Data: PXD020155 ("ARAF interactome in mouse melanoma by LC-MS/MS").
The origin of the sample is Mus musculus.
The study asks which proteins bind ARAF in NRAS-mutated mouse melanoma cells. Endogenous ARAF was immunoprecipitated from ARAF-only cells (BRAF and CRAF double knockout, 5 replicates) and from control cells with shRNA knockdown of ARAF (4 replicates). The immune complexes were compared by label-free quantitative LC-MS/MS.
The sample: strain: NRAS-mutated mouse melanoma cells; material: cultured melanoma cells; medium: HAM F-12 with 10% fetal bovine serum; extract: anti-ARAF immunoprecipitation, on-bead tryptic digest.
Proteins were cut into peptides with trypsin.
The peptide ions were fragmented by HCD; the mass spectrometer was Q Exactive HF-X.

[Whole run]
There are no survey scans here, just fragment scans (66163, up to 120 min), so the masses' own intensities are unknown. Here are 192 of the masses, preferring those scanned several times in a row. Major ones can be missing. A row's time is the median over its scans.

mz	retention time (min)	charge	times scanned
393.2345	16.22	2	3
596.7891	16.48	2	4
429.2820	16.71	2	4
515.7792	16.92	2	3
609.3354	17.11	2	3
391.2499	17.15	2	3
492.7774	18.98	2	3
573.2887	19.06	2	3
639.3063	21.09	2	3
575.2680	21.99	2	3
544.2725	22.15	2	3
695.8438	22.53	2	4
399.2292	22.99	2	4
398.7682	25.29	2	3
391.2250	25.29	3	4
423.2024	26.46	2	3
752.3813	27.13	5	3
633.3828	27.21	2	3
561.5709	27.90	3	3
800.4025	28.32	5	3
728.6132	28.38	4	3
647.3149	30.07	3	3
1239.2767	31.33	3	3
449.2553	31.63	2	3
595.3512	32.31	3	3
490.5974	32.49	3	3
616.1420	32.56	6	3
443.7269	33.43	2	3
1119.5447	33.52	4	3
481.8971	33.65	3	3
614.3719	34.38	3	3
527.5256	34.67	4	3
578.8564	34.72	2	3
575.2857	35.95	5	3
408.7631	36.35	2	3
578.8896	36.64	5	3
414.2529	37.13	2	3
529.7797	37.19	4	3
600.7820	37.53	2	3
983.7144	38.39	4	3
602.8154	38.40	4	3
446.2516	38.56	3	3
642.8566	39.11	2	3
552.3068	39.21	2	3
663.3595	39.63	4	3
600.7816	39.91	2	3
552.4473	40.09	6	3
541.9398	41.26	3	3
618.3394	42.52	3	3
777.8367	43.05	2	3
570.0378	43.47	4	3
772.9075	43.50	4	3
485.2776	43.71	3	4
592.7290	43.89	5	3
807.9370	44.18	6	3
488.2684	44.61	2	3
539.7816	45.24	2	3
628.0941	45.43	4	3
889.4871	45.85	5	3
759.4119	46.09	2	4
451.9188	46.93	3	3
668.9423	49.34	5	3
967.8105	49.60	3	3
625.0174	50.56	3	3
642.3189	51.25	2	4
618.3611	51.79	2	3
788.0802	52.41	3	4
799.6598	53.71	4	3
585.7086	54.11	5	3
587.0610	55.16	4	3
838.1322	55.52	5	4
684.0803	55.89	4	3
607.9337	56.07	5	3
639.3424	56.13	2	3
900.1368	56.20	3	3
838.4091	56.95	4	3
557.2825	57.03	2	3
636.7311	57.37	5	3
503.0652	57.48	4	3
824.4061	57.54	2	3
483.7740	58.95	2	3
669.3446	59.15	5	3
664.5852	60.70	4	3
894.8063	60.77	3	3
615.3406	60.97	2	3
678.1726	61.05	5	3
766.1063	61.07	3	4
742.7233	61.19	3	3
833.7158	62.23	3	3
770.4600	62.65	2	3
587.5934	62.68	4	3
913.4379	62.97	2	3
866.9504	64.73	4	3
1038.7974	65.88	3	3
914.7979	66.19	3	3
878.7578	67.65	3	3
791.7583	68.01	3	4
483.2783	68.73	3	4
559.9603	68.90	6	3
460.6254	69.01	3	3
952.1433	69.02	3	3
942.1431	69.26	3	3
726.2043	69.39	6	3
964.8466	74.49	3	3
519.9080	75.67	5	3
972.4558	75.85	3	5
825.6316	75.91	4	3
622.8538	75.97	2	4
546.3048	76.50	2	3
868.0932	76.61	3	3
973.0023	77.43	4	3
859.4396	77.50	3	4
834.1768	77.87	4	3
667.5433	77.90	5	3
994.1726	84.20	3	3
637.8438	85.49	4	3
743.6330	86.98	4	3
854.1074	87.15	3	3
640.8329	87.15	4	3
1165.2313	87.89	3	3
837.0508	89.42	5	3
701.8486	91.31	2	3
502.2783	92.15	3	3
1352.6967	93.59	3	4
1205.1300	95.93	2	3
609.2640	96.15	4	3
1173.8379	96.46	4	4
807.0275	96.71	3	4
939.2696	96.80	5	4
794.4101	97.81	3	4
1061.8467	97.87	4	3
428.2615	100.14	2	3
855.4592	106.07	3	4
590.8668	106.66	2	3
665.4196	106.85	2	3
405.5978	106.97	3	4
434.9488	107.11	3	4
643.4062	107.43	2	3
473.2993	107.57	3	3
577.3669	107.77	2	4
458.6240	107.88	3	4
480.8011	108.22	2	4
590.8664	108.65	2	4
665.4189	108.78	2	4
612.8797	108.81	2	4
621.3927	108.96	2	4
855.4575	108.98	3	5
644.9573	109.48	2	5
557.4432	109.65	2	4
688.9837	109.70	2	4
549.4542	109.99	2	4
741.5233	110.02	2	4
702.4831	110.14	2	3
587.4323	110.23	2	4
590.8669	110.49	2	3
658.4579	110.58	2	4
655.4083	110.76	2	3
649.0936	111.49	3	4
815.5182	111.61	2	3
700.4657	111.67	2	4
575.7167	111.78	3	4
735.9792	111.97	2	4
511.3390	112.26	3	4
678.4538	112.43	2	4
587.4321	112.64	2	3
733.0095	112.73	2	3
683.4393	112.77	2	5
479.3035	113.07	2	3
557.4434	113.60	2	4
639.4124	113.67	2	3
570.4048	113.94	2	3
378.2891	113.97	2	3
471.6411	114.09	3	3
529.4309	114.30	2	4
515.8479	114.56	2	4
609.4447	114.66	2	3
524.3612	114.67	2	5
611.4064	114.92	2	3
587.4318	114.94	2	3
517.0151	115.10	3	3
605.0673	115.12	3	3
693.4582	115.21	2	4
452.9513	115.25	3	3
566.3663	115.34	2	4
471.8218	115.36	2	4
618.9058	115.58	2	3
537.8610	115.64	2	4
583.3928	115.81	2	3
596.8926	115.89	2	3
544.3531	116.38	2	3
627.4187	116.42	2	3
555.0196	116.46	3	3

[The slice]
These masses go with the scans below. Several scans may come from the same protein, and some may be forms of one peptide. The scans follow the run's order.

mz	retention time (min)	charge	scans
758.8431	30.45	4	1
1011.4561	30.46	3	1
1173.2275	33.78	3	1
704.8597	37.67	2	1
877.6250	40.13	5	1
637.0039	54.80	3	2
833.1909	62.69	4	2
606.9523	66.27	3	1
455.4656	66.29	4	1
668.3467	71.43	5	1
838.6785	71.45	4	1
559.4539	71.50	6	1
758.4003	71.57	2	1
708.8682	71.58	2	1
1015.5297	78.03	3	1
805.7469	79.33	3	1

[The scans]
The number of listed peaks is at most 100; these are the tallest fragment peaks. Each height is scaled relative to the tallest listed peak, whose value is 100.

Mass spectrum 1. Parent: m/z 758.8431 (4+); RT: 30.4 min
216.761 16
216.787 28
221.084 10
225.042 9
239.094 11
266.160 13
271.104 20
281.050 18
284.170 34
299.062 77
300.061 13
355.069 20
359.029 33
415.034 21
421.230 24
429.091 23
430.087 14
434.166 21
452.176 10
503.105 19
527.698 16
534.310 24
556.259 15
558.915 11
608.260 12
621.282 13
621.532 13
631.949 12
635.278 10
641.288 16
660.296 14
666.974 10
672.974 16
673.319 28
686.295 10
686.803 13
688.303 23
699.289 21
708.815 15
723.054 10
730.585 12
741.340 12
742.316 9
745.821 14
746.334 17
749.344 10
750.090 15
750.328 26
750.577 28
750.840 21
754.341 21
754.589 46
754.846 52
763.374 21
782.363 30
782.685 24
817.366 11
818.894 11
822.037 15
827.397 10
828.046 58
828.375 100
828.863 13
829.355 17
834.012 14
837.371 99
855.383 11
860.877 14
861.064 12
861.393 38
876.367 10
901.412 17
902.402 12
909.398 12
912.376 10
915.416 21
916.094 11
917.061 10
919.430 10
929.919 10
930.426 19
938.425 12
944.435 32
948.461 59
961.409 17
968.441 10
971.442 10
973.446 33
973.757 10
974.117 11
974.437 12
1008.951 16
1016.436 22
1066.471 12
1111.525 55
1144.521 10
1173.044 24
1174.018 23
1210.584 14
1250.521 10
Assigned peaks: y2 (284.17) | y3 (421.23) | y4 (534.31) | y6 (763.37) | y8 (948.46) | y9 (1111.53) | y9++ (556.26) | y10 (1210.58) | y14++ (837.37) | y16++ (929.92) | y17++ (973.45) | y18++ (1008.95) | y18+++ (672.97) | y19++ (1066.47) | y21++ (1144.52) | y22++ (1173.04) | y22+++ (782.36) | y23+++ (828.05) | y24+++ (861.06) | y25+++ (915.42) | y26+++ (944.44) | b4 (452.18) | b6 (688.30) | b9 (901.41) | b10 (1016.44) | b17++ (876.37) | b18+++ (608.26) | b19++ (961.41) | b19+++ (641.29) | b26+++ (917.06) | y2-H2O (266.16) | y14-H2O++ (828.38) | y14-NH3++ (828.86) | b3-H2O (271.10) | b4-H2O (434.17) | precursor-H2O++++ (754.34) | precursor-NH3++++ (754.59) | precursor-NH3++++ M+1 (754.85) | y16++ M+1 (930.43)
ID: NSSYVHGGVDASGKPQEAVYGQNDIHHK plus a calcium ion in place of two protons (+37.947 Da), site not determined - 90%

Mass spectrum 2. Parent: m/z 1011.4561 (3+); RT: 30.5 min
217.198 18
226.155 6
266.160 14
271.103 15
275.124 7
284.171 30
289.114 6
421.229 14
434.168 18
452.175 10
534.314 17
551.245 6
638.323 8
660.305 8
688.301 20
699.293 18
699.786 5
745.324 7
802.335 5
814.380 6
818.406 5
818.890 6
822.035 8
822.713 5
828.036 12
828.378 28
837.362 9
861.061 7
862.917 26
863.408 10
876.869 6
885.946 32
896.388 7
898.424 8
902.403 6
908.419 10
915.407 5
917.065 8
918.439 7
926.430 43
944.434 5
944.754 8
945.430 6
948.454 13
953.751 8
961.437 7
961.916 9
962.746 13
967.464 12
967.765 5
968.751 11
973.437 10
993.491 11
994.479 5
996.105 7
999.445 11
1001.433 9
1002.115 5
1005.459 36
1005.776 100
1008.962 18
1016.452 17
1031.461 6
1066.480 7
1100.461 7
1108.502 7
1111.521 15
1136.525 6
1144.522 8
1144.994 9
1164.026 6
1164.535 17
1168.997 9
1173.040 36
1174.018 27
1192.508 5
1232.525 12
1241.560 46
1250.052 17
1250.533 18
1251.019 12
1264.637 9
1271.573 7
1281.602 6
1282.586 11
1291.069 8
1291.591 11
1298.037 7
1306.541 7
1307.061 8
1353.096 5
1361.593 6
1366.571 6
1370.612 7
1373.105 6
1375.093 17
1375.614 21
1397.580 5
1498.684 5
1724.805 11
The same neutral mass and time as scan 1, whose y18++, y19++, y21++, y22++, y23+++, y24+++, y25+++ and y26+++ are here too. So this is probably the same peptide, although on its own this scan gives no match.
Assigned peaks: none made
ID: no reliable match

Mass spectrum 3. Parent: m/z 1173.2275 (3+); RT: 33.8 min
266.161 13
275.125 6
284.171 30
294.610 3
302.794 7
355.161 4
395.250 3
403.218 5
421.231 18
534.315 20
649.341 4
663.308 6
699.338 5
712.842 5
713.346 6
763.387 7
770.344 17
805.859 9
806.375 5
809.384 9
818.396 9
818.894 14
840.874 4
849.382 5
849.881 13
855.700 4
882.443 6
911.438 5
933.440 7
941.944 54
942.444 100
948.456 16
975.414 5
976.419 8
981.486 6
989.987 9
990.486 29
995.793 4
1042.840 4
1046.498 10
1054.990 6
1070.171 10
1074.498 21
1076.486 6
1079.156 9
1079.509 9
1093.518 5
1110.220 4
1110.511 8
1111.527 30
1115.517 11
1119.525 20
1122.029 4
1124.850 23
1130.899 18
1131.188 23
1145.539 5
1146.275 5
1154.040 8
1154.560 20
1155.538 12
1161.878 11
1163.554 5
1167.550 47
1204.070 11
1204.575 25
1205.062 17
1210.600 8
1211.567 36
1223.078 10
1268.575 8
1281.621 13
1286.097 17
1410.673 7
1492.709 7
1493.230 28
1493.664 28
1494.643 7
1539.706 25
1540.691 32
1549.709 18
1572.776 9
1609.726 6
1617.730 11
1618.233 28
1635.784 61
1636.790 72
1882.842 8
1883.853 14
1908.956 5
Compared with scan 1, this peptide measures about 485.32 Da heavier. Shared peaks include that scan's y2, y3, y4, y6, y8, y9 and y10. Moved by the same mass, divided by the ion's charge: that scan's b19++ to 1204.07 (b23++ here).
Assigned peaks: y2 (284.17) | y3 (421.23) | y4 (534.32) | y5 (649.34) | y6 (763.39) | y8 (948.46) | y9 (1111.53) | y10 (1210.60) | y11 (1281.62) | y12 (1410.67) | y14 (1635.78) | y14++ (818.40) | y15++ (882.44) | y18++ (989.99) | y22++ (1154.04) | b8 (975.41) | b9 (1074.50) | b10 (1211.57) | b11 (1268.58) | b12++ (663.31) | b13++ (712.84) | b14 (1539.71) | b14++ (770.34) | b15++ (805.86) | b16++ (849.38) | b18++ (941.94) | b19++ (990.49) | b22++ (1154.56) | b23++ (1204.07) | b28++ (1492.71) | b30++ (1617.73) | y2-H2O (266.16) | y3-H2O (403.22) | y9-H2O (1093.52) | y14-H2O++ (809.38) | y18-NH3++ (981.49) | b16-NH3++ (840.87) | b18-NH3++ (933.44) | b21-NH3++ (1110.51) | b22-H2O++ (1145.54) | b29-NH3++ (1540.69) | a9 (1046.50) | precursor-NH3+++ (1167.55) | HH internal (275.13) | PQE internal (355.16) | b13++ M+1 (713.35) | y14++ M+1 (818.89) | b18++ M+1 (942.44) | b23++ M+1 (1204.58) | b30++ M+1 (1618.23) | y14 M+1 (1636.79)
ID: FYGRNSSYVHGGVDASGKPQEAVYGQNDIHHK - 99%

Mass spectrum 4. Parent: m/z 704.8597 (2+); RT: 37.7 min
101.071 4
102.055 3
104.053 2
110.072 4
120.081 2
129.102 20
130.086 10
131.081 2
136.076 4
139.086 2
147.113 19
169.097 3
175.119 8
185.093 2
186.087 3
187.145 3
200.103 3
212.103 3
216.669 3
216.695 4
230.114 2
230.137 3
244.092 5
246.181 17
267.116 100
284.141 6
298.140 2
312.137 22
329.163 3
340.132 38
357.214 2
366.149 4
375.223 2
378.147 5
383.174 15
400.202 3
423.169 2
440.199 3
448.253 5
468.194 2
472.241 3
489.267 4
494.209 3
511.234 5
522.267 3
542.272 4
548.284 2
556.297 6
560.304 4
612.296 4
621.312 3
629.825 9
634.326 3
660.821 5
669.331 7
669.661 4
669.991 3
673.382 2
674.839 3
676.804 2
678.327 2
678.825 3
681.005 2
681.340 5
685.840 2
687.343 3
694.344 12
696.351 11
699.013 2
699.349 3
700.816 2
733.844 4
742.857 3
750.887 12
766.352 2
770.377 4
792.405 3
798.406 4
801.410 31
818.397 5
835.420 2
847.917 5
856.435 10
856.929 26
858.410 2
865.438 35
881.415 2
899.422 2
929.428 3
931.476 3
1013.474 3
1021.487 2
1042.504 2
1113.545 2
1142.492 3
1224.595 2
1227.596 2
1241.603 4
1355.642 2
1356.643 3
Assigned peaks: y1 (175.12) | y4 (542.27) | y8++ (556.30) | y10++ (669.33) | b2 (169.10) | b3 (298.14) | y5-NH3 (681.34) | y6-NH3 (818.40) | y9-NH3++ (612.30) | y10-NH3++ (660.82) | precursor-NH3++ (696.35) | imm E (102.06) | imm H (110.07) | imm F (120.08) | imm Y (136.08)
ID: APEYLHRFYGR - 90%

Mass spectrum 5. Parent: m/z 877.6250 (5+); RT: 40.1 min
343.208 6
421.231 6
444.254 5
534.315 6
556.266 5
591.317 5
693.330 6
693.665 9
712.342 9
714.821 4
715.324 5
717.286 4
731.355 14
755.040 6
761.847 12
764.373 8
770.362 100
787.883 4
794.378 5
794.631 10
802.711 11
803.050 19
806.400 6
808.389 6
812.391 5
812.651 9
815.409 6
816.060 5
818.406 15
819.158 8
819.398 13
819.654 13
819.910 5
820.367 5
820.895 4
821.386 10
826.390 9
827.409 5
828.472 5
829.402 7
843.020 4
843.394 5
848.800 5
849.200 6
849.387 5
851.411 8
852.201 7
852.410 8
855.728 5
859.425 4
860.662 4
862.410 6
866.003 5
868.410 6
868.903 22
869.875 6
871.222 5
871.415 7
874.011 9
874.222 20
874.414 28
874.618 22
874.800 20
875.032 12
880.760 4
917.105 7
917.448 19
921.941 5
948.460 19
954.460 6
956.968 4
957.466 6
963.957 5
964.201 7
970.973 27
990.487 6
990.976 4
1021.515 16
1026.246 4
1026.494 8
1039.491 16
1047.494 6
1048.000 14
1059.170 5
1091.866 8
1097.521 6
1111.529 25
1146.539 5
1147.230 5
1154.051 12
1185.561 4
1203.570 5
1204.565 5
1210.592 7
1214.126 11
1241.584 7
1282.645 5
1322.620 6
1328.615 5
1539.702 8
Compared with scan 3, this peptide measures about 866.43 Da heavier. The peaks in common include that scan's y3, y4, y8, y9, y10, y14++ and y22++. Shifted by that mass, divided by the ion's charge: scan 3's b14++ to 1203.57 (b21++ here).
Assigned peaks: y3 (421.23) | y4 (534.32) | y8 (948.46) | y9 (1111.53) | y9++ (556.27) | y10 (1210.59) | y14++ (818.41) | y17++ (954.46) | y19++ (1047.49) | y22++ (1154.05) | y23+++ (815.41) | b16++ (970.97) | b17++ (1039.49) | b17+++ (693.33) | b18+++ (712.34) | b19+++ (731.36) | b20+++ (764.37) | b21++ (1203.57) | b21+++ (802.71) | b22+++ (826.39) | b24+++ (874.41) | b25+++ (917.11) | b30+++ (1091.87) | b13-NH3++ (787.88) | precursor-H2O^5 (874.01) | precursor-NH3^5 (874.22) | b17+++ M+1 (693.67) | b21+++ M+1 (803.05) | y19++ M+1 (1048.00)
ID: APEYLHRFYGRNSSYVHGGVDASGKPQEAVYGQNDIHHK - 90%

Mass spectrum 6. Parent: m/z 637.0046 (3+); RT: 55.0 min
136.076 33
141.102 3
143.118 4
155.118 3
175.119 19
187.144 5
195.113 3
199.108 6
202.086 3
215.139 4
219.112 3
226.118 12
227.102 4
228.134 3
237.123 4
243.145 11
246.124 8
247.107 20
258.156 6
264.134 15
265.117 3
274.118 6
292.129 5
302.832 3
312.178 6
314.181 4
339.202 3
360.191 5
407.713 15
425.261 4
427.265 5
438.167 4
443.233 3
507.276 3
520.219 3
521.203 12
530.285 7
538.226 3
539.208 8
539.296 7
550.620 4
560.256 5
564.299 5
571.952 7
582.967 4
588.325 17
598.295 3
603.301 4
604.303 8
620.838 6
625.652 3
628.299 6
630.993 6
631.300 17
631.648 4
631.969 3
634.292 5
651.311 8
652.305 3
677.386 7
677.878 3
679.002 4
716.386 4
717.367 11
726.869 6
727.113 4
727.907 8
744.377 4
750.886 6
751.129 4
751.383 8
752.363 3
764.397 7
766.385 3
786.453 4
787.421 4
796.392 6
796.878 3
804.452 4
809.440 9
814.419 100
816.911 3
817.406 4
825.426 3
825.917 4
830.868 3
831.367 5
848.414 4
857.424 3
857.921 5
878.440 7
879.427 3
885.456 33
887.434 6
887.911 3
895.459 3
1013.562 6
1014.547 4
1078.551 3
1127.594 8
Assigned peaks: y1 (175.12) | y2 (312.18) | y3 (425.26) | y4 (588.33) | y5 (717.37) | y6 (814.42) | y6++ (407.71) | y7 (885.46) | y7++ (443.23) | y8 (1013.56) | y8++ (507.28) | y9 (1127.59) | y9++ (564.30) | y10++ (620.84) | y11++ (677.39) | y12++ (727.91) | y13++ (809.44) | b2 (292.13) | b2-H2O (274.12) | b3-NH3 (438.17) | b4-H2O (538.23) | b4-NH3 (539.21) | b5-H2O (651.31) | b6-H2O (764.40) | b7-H2O (878.44) | b7-NH3 (879.43) | b9-NH3 (1078.55) | b9-H2O++ (539.30) | a2 (264.13) | precursor-H2O+++ (630.99) | TL-CO internal (187.14) | PE-CO internal (199.11) | TL internal (215.14) | PE internal (227.10) | LN internal (228.13) | YT-CO internal (237.12) | NK internal (243.15) | YT-H2O internal (247.11) | YT internal (265.12) | NKA internal (314.18) | LNKA internal (427.27) | imm Y (136.08)
ID: QYYTLLNKAPEYLHR - 99%

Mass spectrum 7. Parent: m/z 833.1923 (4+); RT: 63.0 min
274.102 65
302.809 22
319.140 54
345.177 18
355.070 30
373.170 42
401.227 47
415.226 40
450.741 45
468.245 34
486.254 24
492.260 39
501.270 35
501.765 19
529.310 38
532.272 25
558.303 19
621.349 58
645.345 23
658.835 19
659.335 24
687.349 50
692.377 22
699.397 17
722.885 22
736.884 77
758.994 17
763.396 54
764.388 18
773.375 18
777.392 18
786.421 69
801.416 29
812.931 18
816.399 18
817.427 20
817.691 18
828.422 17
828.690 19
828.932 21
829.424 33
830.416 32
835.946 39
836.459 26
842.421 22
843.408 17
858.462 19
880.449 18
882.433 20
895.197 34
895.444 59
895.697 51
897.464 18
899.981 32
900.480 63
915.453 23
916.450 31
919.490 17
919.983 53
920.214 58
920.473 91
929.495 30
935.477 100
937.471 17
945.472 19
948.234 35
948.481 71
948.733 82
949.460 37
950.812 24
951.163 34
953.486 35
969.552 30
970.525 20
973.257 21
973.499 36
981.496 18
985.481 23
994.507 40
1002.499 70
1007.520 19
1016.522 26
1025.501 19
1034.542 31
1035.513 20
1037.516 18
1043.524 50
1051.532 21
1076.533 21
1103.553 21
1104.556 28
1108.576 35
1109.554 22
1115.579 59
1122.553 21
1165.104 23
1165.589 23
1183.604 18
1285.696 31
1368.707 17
Assigned peaks: y4 (529.31) | y7 (801.42) | y8 (915.45) | y9 (1002.50) | y10 (1115.58) | y10++ (558.30) | y12 (1285.70) | y15++ (830.42) | y17++ (929.50) | y21++ (1108.58) | y22++ (1165.10) | b5 (621.35) | b6 (692.38) | b7++ (415.23) | b8 (900.48) | b8++ (450.74) | b9++ (501.27) | b12++ (658.84) | b13++ (687.35) | b14++ (736.88) | b15++ (786.42) | b16++ (835.95) | b17++ (899.98) | b20++ (1051.53) | y8-H2O (897.46) | y9-NH3 (985.48) | y17-H2O++ (920.47) | y18-NH3++ (970.53) | b9-H2O++ (492.26) | precursor-H2O++++ (828.69) | precursor-NH3++++ (828.93) | LSDG internal (373.17) | b12++ M+1 (659.34)
ID: IRHVDAHATLSDGVVVQVM[+15.9949]GLLSNSGQPERK - 98%

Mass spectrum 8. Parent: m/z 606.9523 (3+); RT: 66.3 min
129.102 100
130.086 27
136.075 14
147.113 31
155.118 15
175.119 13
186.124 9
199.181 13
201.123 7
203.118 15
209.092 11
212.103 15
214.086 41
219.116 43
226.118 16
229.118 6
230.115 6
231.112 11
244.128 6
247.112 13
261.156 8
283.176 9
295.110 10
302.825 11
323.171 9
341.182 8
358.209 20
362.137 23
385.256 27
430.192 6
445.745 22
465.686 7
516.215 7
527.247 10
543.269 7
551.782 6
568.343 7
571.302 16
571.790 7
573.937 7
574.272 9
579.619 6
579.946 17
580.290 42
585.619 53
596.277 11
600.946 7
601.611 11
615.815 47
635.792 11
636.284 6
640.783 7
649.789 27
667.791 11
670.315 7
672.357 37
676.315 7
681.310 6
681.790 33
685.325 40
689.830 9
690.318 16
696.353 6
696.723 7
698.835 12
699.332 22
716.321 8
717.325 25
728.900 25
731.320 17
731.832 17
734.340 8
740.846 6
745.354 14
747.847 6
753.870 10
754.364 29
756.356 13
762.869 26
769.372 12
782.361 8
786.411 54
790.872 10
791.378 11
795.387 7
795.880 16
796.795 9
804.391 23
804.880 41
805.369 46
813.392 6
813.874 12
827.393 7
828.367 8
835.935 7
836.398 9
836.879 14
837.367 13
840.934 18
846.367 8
Assigned peaks: none made
ID: none found

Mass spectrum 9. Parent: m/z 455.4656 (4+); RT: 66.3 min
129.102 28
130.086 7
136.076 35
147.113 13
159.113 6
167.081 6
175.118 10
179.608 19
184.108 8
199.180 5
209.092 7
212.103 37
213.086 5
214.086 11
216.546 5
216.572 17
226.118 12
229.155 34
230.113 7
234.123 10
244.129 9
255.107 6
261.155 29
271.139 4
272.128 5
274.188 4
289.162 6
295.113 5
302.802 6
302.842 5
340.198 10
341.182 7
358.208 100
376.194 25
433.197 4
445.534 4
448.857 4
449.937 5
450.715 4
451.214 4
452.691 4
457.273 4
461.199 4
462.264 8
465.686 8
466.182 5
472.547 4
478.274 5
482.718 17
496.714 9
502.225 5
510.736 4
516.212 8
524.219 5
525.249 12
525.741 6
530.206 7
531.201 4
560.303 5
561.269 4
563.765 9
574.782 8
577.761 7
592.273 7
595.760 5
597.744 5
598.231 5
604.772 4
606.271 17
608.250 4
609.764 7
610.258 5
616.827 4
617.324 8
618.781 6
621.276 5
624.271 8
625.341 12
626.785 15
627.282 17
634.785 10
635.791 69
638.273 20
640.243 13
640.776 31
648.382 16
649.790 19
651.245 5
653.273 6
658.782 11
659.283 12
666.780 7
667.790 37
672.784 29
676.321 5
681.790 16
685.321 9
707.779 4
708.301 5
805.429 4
Assigned peaks: y1 (147.11) | y2 (261.16) | y3 (358.21) | y3++ (179.61) | y4 (457.27) | y8++ (433.20) | y10++ (525.25) | y11++ (574.78) | b2 (295.11) | b4 (524.22) | y1-H2O (129.10) | y1-NH3 (130.09) | y2-NH3 (244.13) | y3-H2O (340.20) | y3-NH3 (341.18) | b5-H2O (653.27) | precursor-NH3++++ (451.21)
ID: FM[+15.9949]QTFVLAPEGSVPNK with a calcium ion in place of two protons (+37.947 Da) (unlocalised) - 90%

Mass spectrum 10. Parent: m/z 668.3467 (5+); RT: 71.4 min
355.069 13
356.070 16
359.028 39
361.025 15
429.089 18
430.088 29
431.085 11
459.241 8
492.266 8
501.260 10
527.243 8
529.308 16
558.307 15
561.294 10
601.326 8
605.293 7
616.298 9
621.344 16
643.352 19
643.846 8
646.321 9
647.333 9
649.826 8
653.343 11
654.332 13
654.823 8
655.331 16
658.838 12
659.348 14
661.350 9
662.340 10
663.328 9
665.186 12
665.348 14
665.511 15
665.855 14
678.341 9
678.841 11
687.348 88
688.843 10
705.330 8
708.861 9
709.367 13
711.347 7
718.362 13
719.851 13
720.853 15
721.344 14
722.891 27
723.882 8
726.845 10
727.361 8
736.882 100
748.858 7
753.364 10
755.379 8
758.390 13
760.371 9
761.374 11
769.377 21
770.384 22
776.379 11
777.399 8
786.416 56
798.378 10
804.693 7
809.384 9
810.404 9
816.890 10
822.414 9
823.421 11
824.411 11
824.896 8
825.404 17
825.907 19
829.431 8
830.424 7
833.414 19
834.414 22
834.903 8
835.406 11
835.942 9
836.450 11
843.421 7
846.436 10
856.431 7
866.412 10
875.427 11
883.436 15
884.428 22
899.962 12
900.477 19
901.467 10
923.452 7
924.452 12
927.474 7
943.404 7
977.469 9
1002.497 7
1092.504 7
Assigned peaks: none made
ID: no reliable match

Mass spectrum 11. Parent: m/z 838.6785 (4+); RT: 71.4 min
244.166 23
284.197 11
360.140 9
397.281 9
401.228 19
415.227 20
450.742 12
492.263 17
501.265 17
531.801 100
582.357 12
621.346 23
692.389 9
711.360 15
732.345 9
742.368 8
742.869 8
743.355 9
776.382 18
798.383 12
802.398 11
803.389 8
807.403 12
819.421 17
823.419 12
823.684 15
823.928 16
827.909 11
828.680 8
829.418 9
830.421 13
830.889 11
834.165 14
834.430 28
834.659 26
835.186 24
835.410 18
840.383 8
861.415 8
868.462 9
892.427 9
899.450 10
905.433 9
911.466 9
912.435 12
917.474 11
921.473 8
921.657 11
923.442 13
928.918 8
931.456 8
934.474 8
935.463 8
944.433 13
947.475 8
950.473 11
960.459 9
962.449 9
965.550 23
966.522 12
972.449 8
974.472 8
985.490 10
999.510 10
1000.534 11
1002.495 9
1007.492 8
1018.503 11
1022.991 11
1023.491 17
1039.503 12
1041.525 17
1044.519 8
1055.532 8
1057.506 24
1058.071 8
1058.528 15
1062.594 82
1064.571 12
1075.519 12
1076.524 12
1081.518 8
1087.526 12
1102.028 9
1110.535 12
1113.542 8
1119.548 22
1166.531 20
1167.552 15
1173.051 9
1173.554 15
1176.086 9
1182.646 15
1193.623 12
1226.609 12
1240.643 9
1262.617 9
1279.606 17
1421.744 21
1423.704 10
Assigned peaks: y19++ (1018.50) | y21++ (1119.55) | y22++ (1176.09) | y23++ (1226.61) | y27++ (1423.70) | b5 (621.35) | b6 (692.39) | b7++ (415.23) | b8++ (450.74) | b9++ (501.27) | y17-H2O++ (931.46) | y21-H2O++ (1110.54) | y22-NH3++ (1167.55) | b9-H2O++ (492.26) | precursor-H2O++++ (834.17) | precursor-NH3++++ (834.43)
ID: IRHVDAHATLSDGVVVQVMGLLSNSGQPERK with a calcium ion in place of two protons (+37.947 Da) (unlocalised) - 40%

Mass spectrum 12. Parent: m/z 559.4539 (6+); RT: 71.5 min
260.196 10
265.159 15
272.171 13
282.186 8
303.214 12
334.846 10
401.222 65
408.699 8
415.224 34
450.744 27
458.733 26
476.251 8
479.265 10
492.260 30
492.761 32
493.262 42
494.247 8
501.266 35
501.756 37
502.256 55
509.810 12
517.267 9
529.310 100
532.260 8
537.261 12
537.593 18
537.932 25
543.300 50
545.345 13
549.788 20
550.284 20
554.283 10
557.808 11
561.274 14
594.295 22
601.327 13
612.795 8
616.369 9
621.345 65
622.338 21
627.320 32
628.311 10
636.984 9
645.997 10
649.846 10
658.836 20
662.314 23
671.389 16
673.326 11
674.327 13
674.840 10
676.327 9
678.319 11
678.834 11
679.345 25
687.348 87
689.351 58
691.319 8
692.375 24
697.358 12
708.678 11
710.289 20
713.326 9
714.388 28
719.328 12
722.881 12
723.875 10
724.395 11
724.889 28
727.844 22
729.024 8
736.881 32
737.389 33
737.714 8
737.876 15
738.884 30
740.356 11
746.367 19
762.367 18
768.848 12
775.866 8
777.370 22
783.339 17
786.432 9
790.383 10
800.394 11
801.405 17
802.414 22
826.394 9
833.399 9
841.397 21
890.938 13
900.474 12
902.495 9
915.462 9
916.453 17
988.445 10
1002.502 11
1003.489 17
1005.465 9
Assigned peaks: none made
ID: unknown

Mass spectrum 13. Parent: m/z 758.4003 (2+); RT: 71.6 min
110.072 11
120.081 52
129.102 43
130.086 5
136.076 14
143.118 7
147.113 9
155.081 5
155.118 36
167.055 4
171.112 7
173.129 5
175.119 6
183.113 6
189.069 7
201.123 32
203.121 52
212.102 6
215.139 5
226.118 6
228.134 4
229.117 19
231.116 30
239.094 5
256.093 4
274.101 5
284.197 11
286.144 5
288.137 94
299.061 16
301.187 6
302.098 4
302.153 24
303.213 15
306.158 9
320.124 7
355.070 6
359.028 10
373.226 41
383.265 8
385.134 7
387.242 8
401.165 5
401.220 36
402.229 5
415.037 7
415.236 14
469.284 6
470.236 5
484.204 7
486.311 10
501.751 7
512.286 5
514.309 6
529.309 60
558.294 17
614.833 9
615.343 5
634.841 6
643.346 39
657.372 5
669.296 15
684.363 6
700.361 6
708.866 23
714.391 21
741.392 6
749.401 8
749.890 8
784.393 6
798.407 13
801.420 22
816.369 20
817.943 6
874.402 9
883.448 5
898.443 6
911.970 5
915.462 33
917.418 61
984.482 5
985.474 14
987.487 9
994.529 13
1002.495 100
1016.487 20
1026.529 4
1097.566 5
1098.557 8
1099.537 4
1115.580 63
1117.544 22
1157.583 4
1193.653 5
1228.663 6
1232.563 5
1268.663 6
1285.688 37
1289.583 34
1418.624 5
Relative to scan 7, this peptide measures about 1813.95 Da lighter. Recurring here: that scan's y4, y7, y8, y9, y10, y10++ and y12.
Assigned peaks: y1 (147.11) | y2 (303.21) | y4 (529.31) | y5 (657.37) | y6 (714.39) | y7 (801.42) | y8 (915.46) | y9 (1002.50) | y9++ (501.75) | y10 (1115.58) | y10++ (558.29) | y11 (1228.66) | y11++ (614.83) | y12 (1285.69) | y12++ (643.35) | y13++ (708.87) | b2 (231.12) | b3 (288.14) | b4 (401.22) | b5 (514.31) | b10 (987.49) | y1-H2O (129.10) | y1-NH3 (130.09) | y4-NH3 (512.29) | y8-NH3 (898.44) | y9-H2O (984.48) | y9-NH3 (985.47) | y10-H2O (1097.57) | y10-NH3 (1098.56) | y12-NH3 (1268.66) | a2 (203.12) | a4 (373.23) | a5 (486.31) | precursor-H2O++ (749.40) | precursor-NH3++ (749.89) | GL-CO internal (143.12) | GL internal (171.11) | LS-CO internal (173.13) | LS-H2O internal (183.11) | MG internal (189.07) | LS internal (201.12) | QP internal (226.12) | GLL internal (284.20) | MGL internal (302.15) | MGLL internal (415.24)
ID: VMGLLSNSGQPERK - 99%

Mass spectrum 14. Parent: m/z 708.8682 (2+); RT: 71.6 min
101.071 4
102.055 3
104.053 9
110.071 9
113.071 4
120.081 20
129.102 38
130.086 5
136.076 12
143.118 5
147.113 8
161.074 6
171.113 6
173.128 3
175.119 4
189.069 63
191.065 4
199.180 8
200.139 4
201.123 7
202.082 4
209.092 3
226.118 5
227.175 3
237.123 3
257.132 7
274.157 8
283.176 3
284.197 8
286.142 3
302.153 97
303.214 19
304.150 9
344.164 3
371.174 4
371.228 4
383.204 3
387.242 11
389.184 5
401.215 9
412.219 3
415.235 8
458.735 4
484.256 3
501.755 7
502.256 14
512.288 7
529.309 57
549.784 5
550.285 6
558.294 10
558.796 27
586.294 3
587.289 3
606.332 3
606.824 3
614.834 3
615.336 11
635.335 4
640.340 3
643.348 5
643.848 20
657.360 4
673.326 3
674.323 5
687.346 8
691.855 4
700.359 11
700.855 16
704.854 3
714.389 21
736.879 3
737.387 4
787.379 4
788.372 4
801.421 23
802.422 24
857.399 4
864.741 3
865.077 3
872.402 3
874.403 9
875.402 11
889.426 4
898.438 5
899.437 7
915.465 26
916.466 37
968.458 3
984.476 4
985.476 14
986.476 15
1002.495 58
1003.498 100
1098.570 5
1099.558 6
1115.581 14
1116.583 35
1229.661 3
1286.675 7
Compared with scan 13, the neutral mass is about 99.06 Da lighter. The peaks in common include that scan's y7, y8, y9, y9++, y10, y10++, y11++ and y12++. Moved by the same mass: that scan's b3 to 189.07 (b2 here), b4 to 302.15 (b3 here), b5 to 415.24 (b4 here).
Assigned peaks: y1 (147.11) | y2 (303.21) | y4 (529.31) | y6 (714.39) | y7 (801.42) | y7++ (401.22) | y8 (915.47) | y9 (1002.50) | y9++ (501.76) | y10 (1115.58) | y10++ (558.29) | y11++ (614.83) | y12++ (643.35) | b2 (189.07) | b3 (302.15) | b4 (415.24) | b10 (985.48) | y1-H2O (129.10) | y1-NH3 (130.09) | y4-NH3 (512.29) | y5-NH3 (640.34) | y8-NH3 (898.44) | y9-H2O (984.48) | y10-NH3++ (549.78) | b5-H2O (484.26) | b10-NH3 (968.46) | a2 (161.07) | a3 (274.16) | a4 (387.24) | precursor-NH3++ (700.36) | GL-CO internal (143.12) | GL internal (171.11) | LS-CO internal (173.13) | LL-CO internal (199.18) | LS internal (201.12) | SN internal (202.08) | QP internal (226.12) | LL internal (227.18) | GLL internal (284.20) | GLLS internal (371.23) | PER internal (383.20) | imm Q (101.07) | imm E (102.06) | imm M (104.05) | y10-NH3++ M+1 (550.29) | precursor-NH3++ M+1 (700.86) | b10 M+1 (986.48)
ID: MGLLSNSGQPERK - 99%

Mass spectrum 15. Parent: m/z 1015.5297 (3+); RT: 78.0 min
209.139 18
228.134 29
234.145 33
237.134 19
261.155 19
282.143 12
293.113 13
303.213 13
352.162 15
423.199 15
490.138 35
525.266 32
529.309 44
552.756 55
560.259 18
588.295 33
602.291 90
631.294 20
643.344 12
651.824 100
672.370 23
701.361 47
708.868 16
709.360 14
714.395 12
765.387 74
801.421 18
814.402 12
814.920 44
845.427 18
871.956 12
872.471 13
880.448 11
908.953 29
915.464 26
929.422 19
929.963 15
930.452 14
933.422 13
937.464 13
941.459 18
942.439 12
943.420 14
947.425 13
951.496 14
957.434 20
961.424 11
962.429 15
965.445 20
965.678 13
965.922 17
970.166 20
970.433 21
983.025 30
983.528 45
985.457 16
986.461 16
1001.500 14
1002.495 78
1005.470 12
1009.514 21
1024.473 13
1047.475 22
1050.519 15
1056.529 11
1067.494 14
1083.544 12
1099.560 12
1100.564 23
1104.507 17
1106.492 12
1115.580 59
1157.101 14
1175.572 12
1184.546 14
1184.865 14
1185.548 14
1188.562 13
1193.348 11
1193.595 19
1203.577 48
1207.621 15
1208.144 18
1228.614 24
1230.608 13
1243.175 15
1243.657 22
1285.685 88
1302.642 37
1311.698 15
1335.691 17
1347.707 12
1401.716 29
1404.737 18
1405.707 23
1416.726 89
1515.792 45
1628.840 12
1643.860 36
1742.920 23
Relative to scan 13, the neutral mass is about 1528.78 Da heavier. The peaks in common include that scan's y6, y7, y8, y9, y10, y12, y12++ and y13++.
Assigned peaks: y2 (303.21) | y4 (529.31) | y6 (714.40) | y7 (801.42) | y8 (915.46) | y9 (1002.50) | y10 (1115.58) | y12 (1285.69) | y12++ (643.34) | y13 (1416.73) | y13++ (708.87) | y14 (1515.79) | y15 (1643.86) | y16 (1742.92) | y16++ (871.96) | y21++ (1100.56) | y22++ (1157.10) | y25++ (1311.70) | b2 (237.13) | b3 (352.16) | b4 (423.20) | b5 (560.26) | b6 (631.29) | b8 (845.43) | b10 (1047.48) | b11 (1104.51) | b11++ (552.76) | b12 (1203.58) | b12++ (602.29) | b13 (1302.64) | b13++ (651.82) | b14 (1401.72) | b14++ (701.36) | b15++ (765.39) | b16 (1628.84) | b16++ (814.92) | b17++ (880.45) | b18++ (908.95) | y9-NH3 (985.46) | a2 (209.14) | a12 (1175.57) | precursor-H2O+++ (1009.51) | VQ internal (228.13) | y9-NH3 M+1 (986.46)
ID: HVDAHATLSDGVVVQVMGLLSNSGQPERK - 90%

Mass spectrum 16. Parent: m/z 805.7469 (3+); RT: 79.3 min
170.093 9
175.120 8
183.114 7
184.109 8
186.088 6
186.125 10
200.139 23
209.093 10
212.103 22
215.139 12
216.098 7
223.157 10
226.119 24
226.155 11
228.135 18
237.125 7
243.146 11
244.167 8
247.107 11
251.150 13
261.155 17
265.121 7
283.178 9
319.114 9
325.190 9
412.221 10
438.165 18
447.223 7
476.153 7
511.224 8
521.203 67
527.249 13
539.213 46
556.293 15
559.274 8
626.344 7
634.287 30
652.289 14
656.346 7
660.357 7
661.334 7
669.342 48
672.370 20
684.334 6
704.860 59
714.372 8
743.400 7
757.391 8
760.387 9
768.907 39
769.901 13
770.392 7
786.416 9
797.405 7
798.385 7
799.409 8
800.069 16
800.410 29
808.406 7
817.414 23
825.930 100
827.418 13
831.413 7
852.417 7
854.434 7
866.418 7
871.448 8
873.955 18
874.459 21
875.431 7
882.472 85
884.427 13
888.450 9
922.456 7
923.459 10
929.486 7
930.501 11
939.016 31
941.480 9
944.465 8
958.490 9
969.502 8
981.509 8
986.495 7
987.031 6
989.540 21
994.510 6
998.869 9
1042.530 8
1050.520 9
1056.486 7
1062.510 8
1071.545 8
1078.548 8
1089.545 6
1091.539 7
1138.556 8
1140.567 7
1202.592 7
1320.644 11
Compared with scan 4, this peptide measures about 1006.51 Da heavier. Recurring here: scan 4's y1, y8++ and y10++.
Assigned peaks: y1 (175.12) | y8++ (556.29) | y10++ (669.34) | y11++ (704.86) | y12++ (768.91) | y13++ (825.93) | y14++ (882.47) | y15++ (939.02) | y16++ (989.54) | b3 (438.17) | b4 (539.21) | b9 (1078.55) | y10-NH3 (1320.64) | y12-NH3++ (760.39) | y13-NH3++ (817.41) | y14-NH3++ (873.96) | y15-NH3++ (930.50) | b4-H2O (521.20) | b5-H2O (634.29) | a2 (247.11) | precursor-NH3+++ (800.07) | KA internal (200.14) | TL internal (215.14) | LH-CO internal (223.16) | LN internal (228.14) | YT-CO internal (237.13) | NK internal (243.15) | LH internal (251.15) | YT internal (265.12) | precursor-NH3+++ M+1 (800.41) | y14-NH3++ M+1 (874.46)
ID: [-17.0265]-QYYTLLNKAPEYLHRFYGR - 99%

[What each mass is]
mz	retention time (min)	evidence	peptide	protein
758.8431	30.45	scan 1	NSSYVHGGVDASGKPQEAVYGQNDIHHK plus a calcium ion in place of two protons (+37.947 Da), site not determined	G3bp2
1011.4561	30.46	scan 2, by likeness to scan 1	NSSYVHGGVDASGKPQEAVYGQNDIHHK and a calcium ion in place of two protons (+37.947 Da), position not fixed by the fragments	G3bp2
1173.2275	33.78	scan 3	FYGRNSSYVHGGVDASGKPQEAVYGQNDIHHK	G3bp2
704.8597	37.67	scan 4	APEYLHRFYGR	G3bp2
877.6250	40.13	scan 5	APEYLHRFYGRNSSYVHGGVDASGKPQEAVYGQNDIHHK	G3bp2
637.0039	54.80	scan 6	QYYTLLNKAPEYLHR	G3bp2
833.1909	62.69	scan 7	IRHVDAHATLSDGVVVQVM[+15.9949]GLLSNSGQPERK	G3bp2
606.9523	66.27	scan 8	unknown	-
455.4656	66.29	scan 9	FM[+15.9949]QTFVLAPEGSVPNK and a calcium ion in place of two protons (+37.947 Da), position not fixed by the fragments	G3bp2
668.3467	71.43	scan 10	unknown	-
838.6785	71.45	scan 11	IRHVDAHATLSDGVVVQVMGLLSNSGQPERK with a calcium ion in place of two protons (+37.947 Da); the site is not settled (only a guess)	G3bp2, if the peptide is right
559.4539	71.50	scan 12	unknown	-
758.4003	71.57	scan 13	VMGLLSNSGQPERK	G3bp2
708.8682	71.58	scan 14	MGLLSNSGQPERK	G3bp2
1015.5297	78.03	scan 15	HVDAHATLSDGVVVQVMGLLSNSGQPERK	G3bp2
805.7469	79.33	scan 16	[-17.0265]-QYYTLLNKAPEYLHRFYGR	G3bp2

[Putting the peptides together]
- Scans 1, 3, 4, 5, 6, 7, 9, 13, 14, 15 and 16: 11 peptides of Ras GTPase-activating protein-binding protein 2 (G3bp2, P97379). These scans cover residues 18-64 and 77-123 of its 482 residues. Scan 11 may belong here too.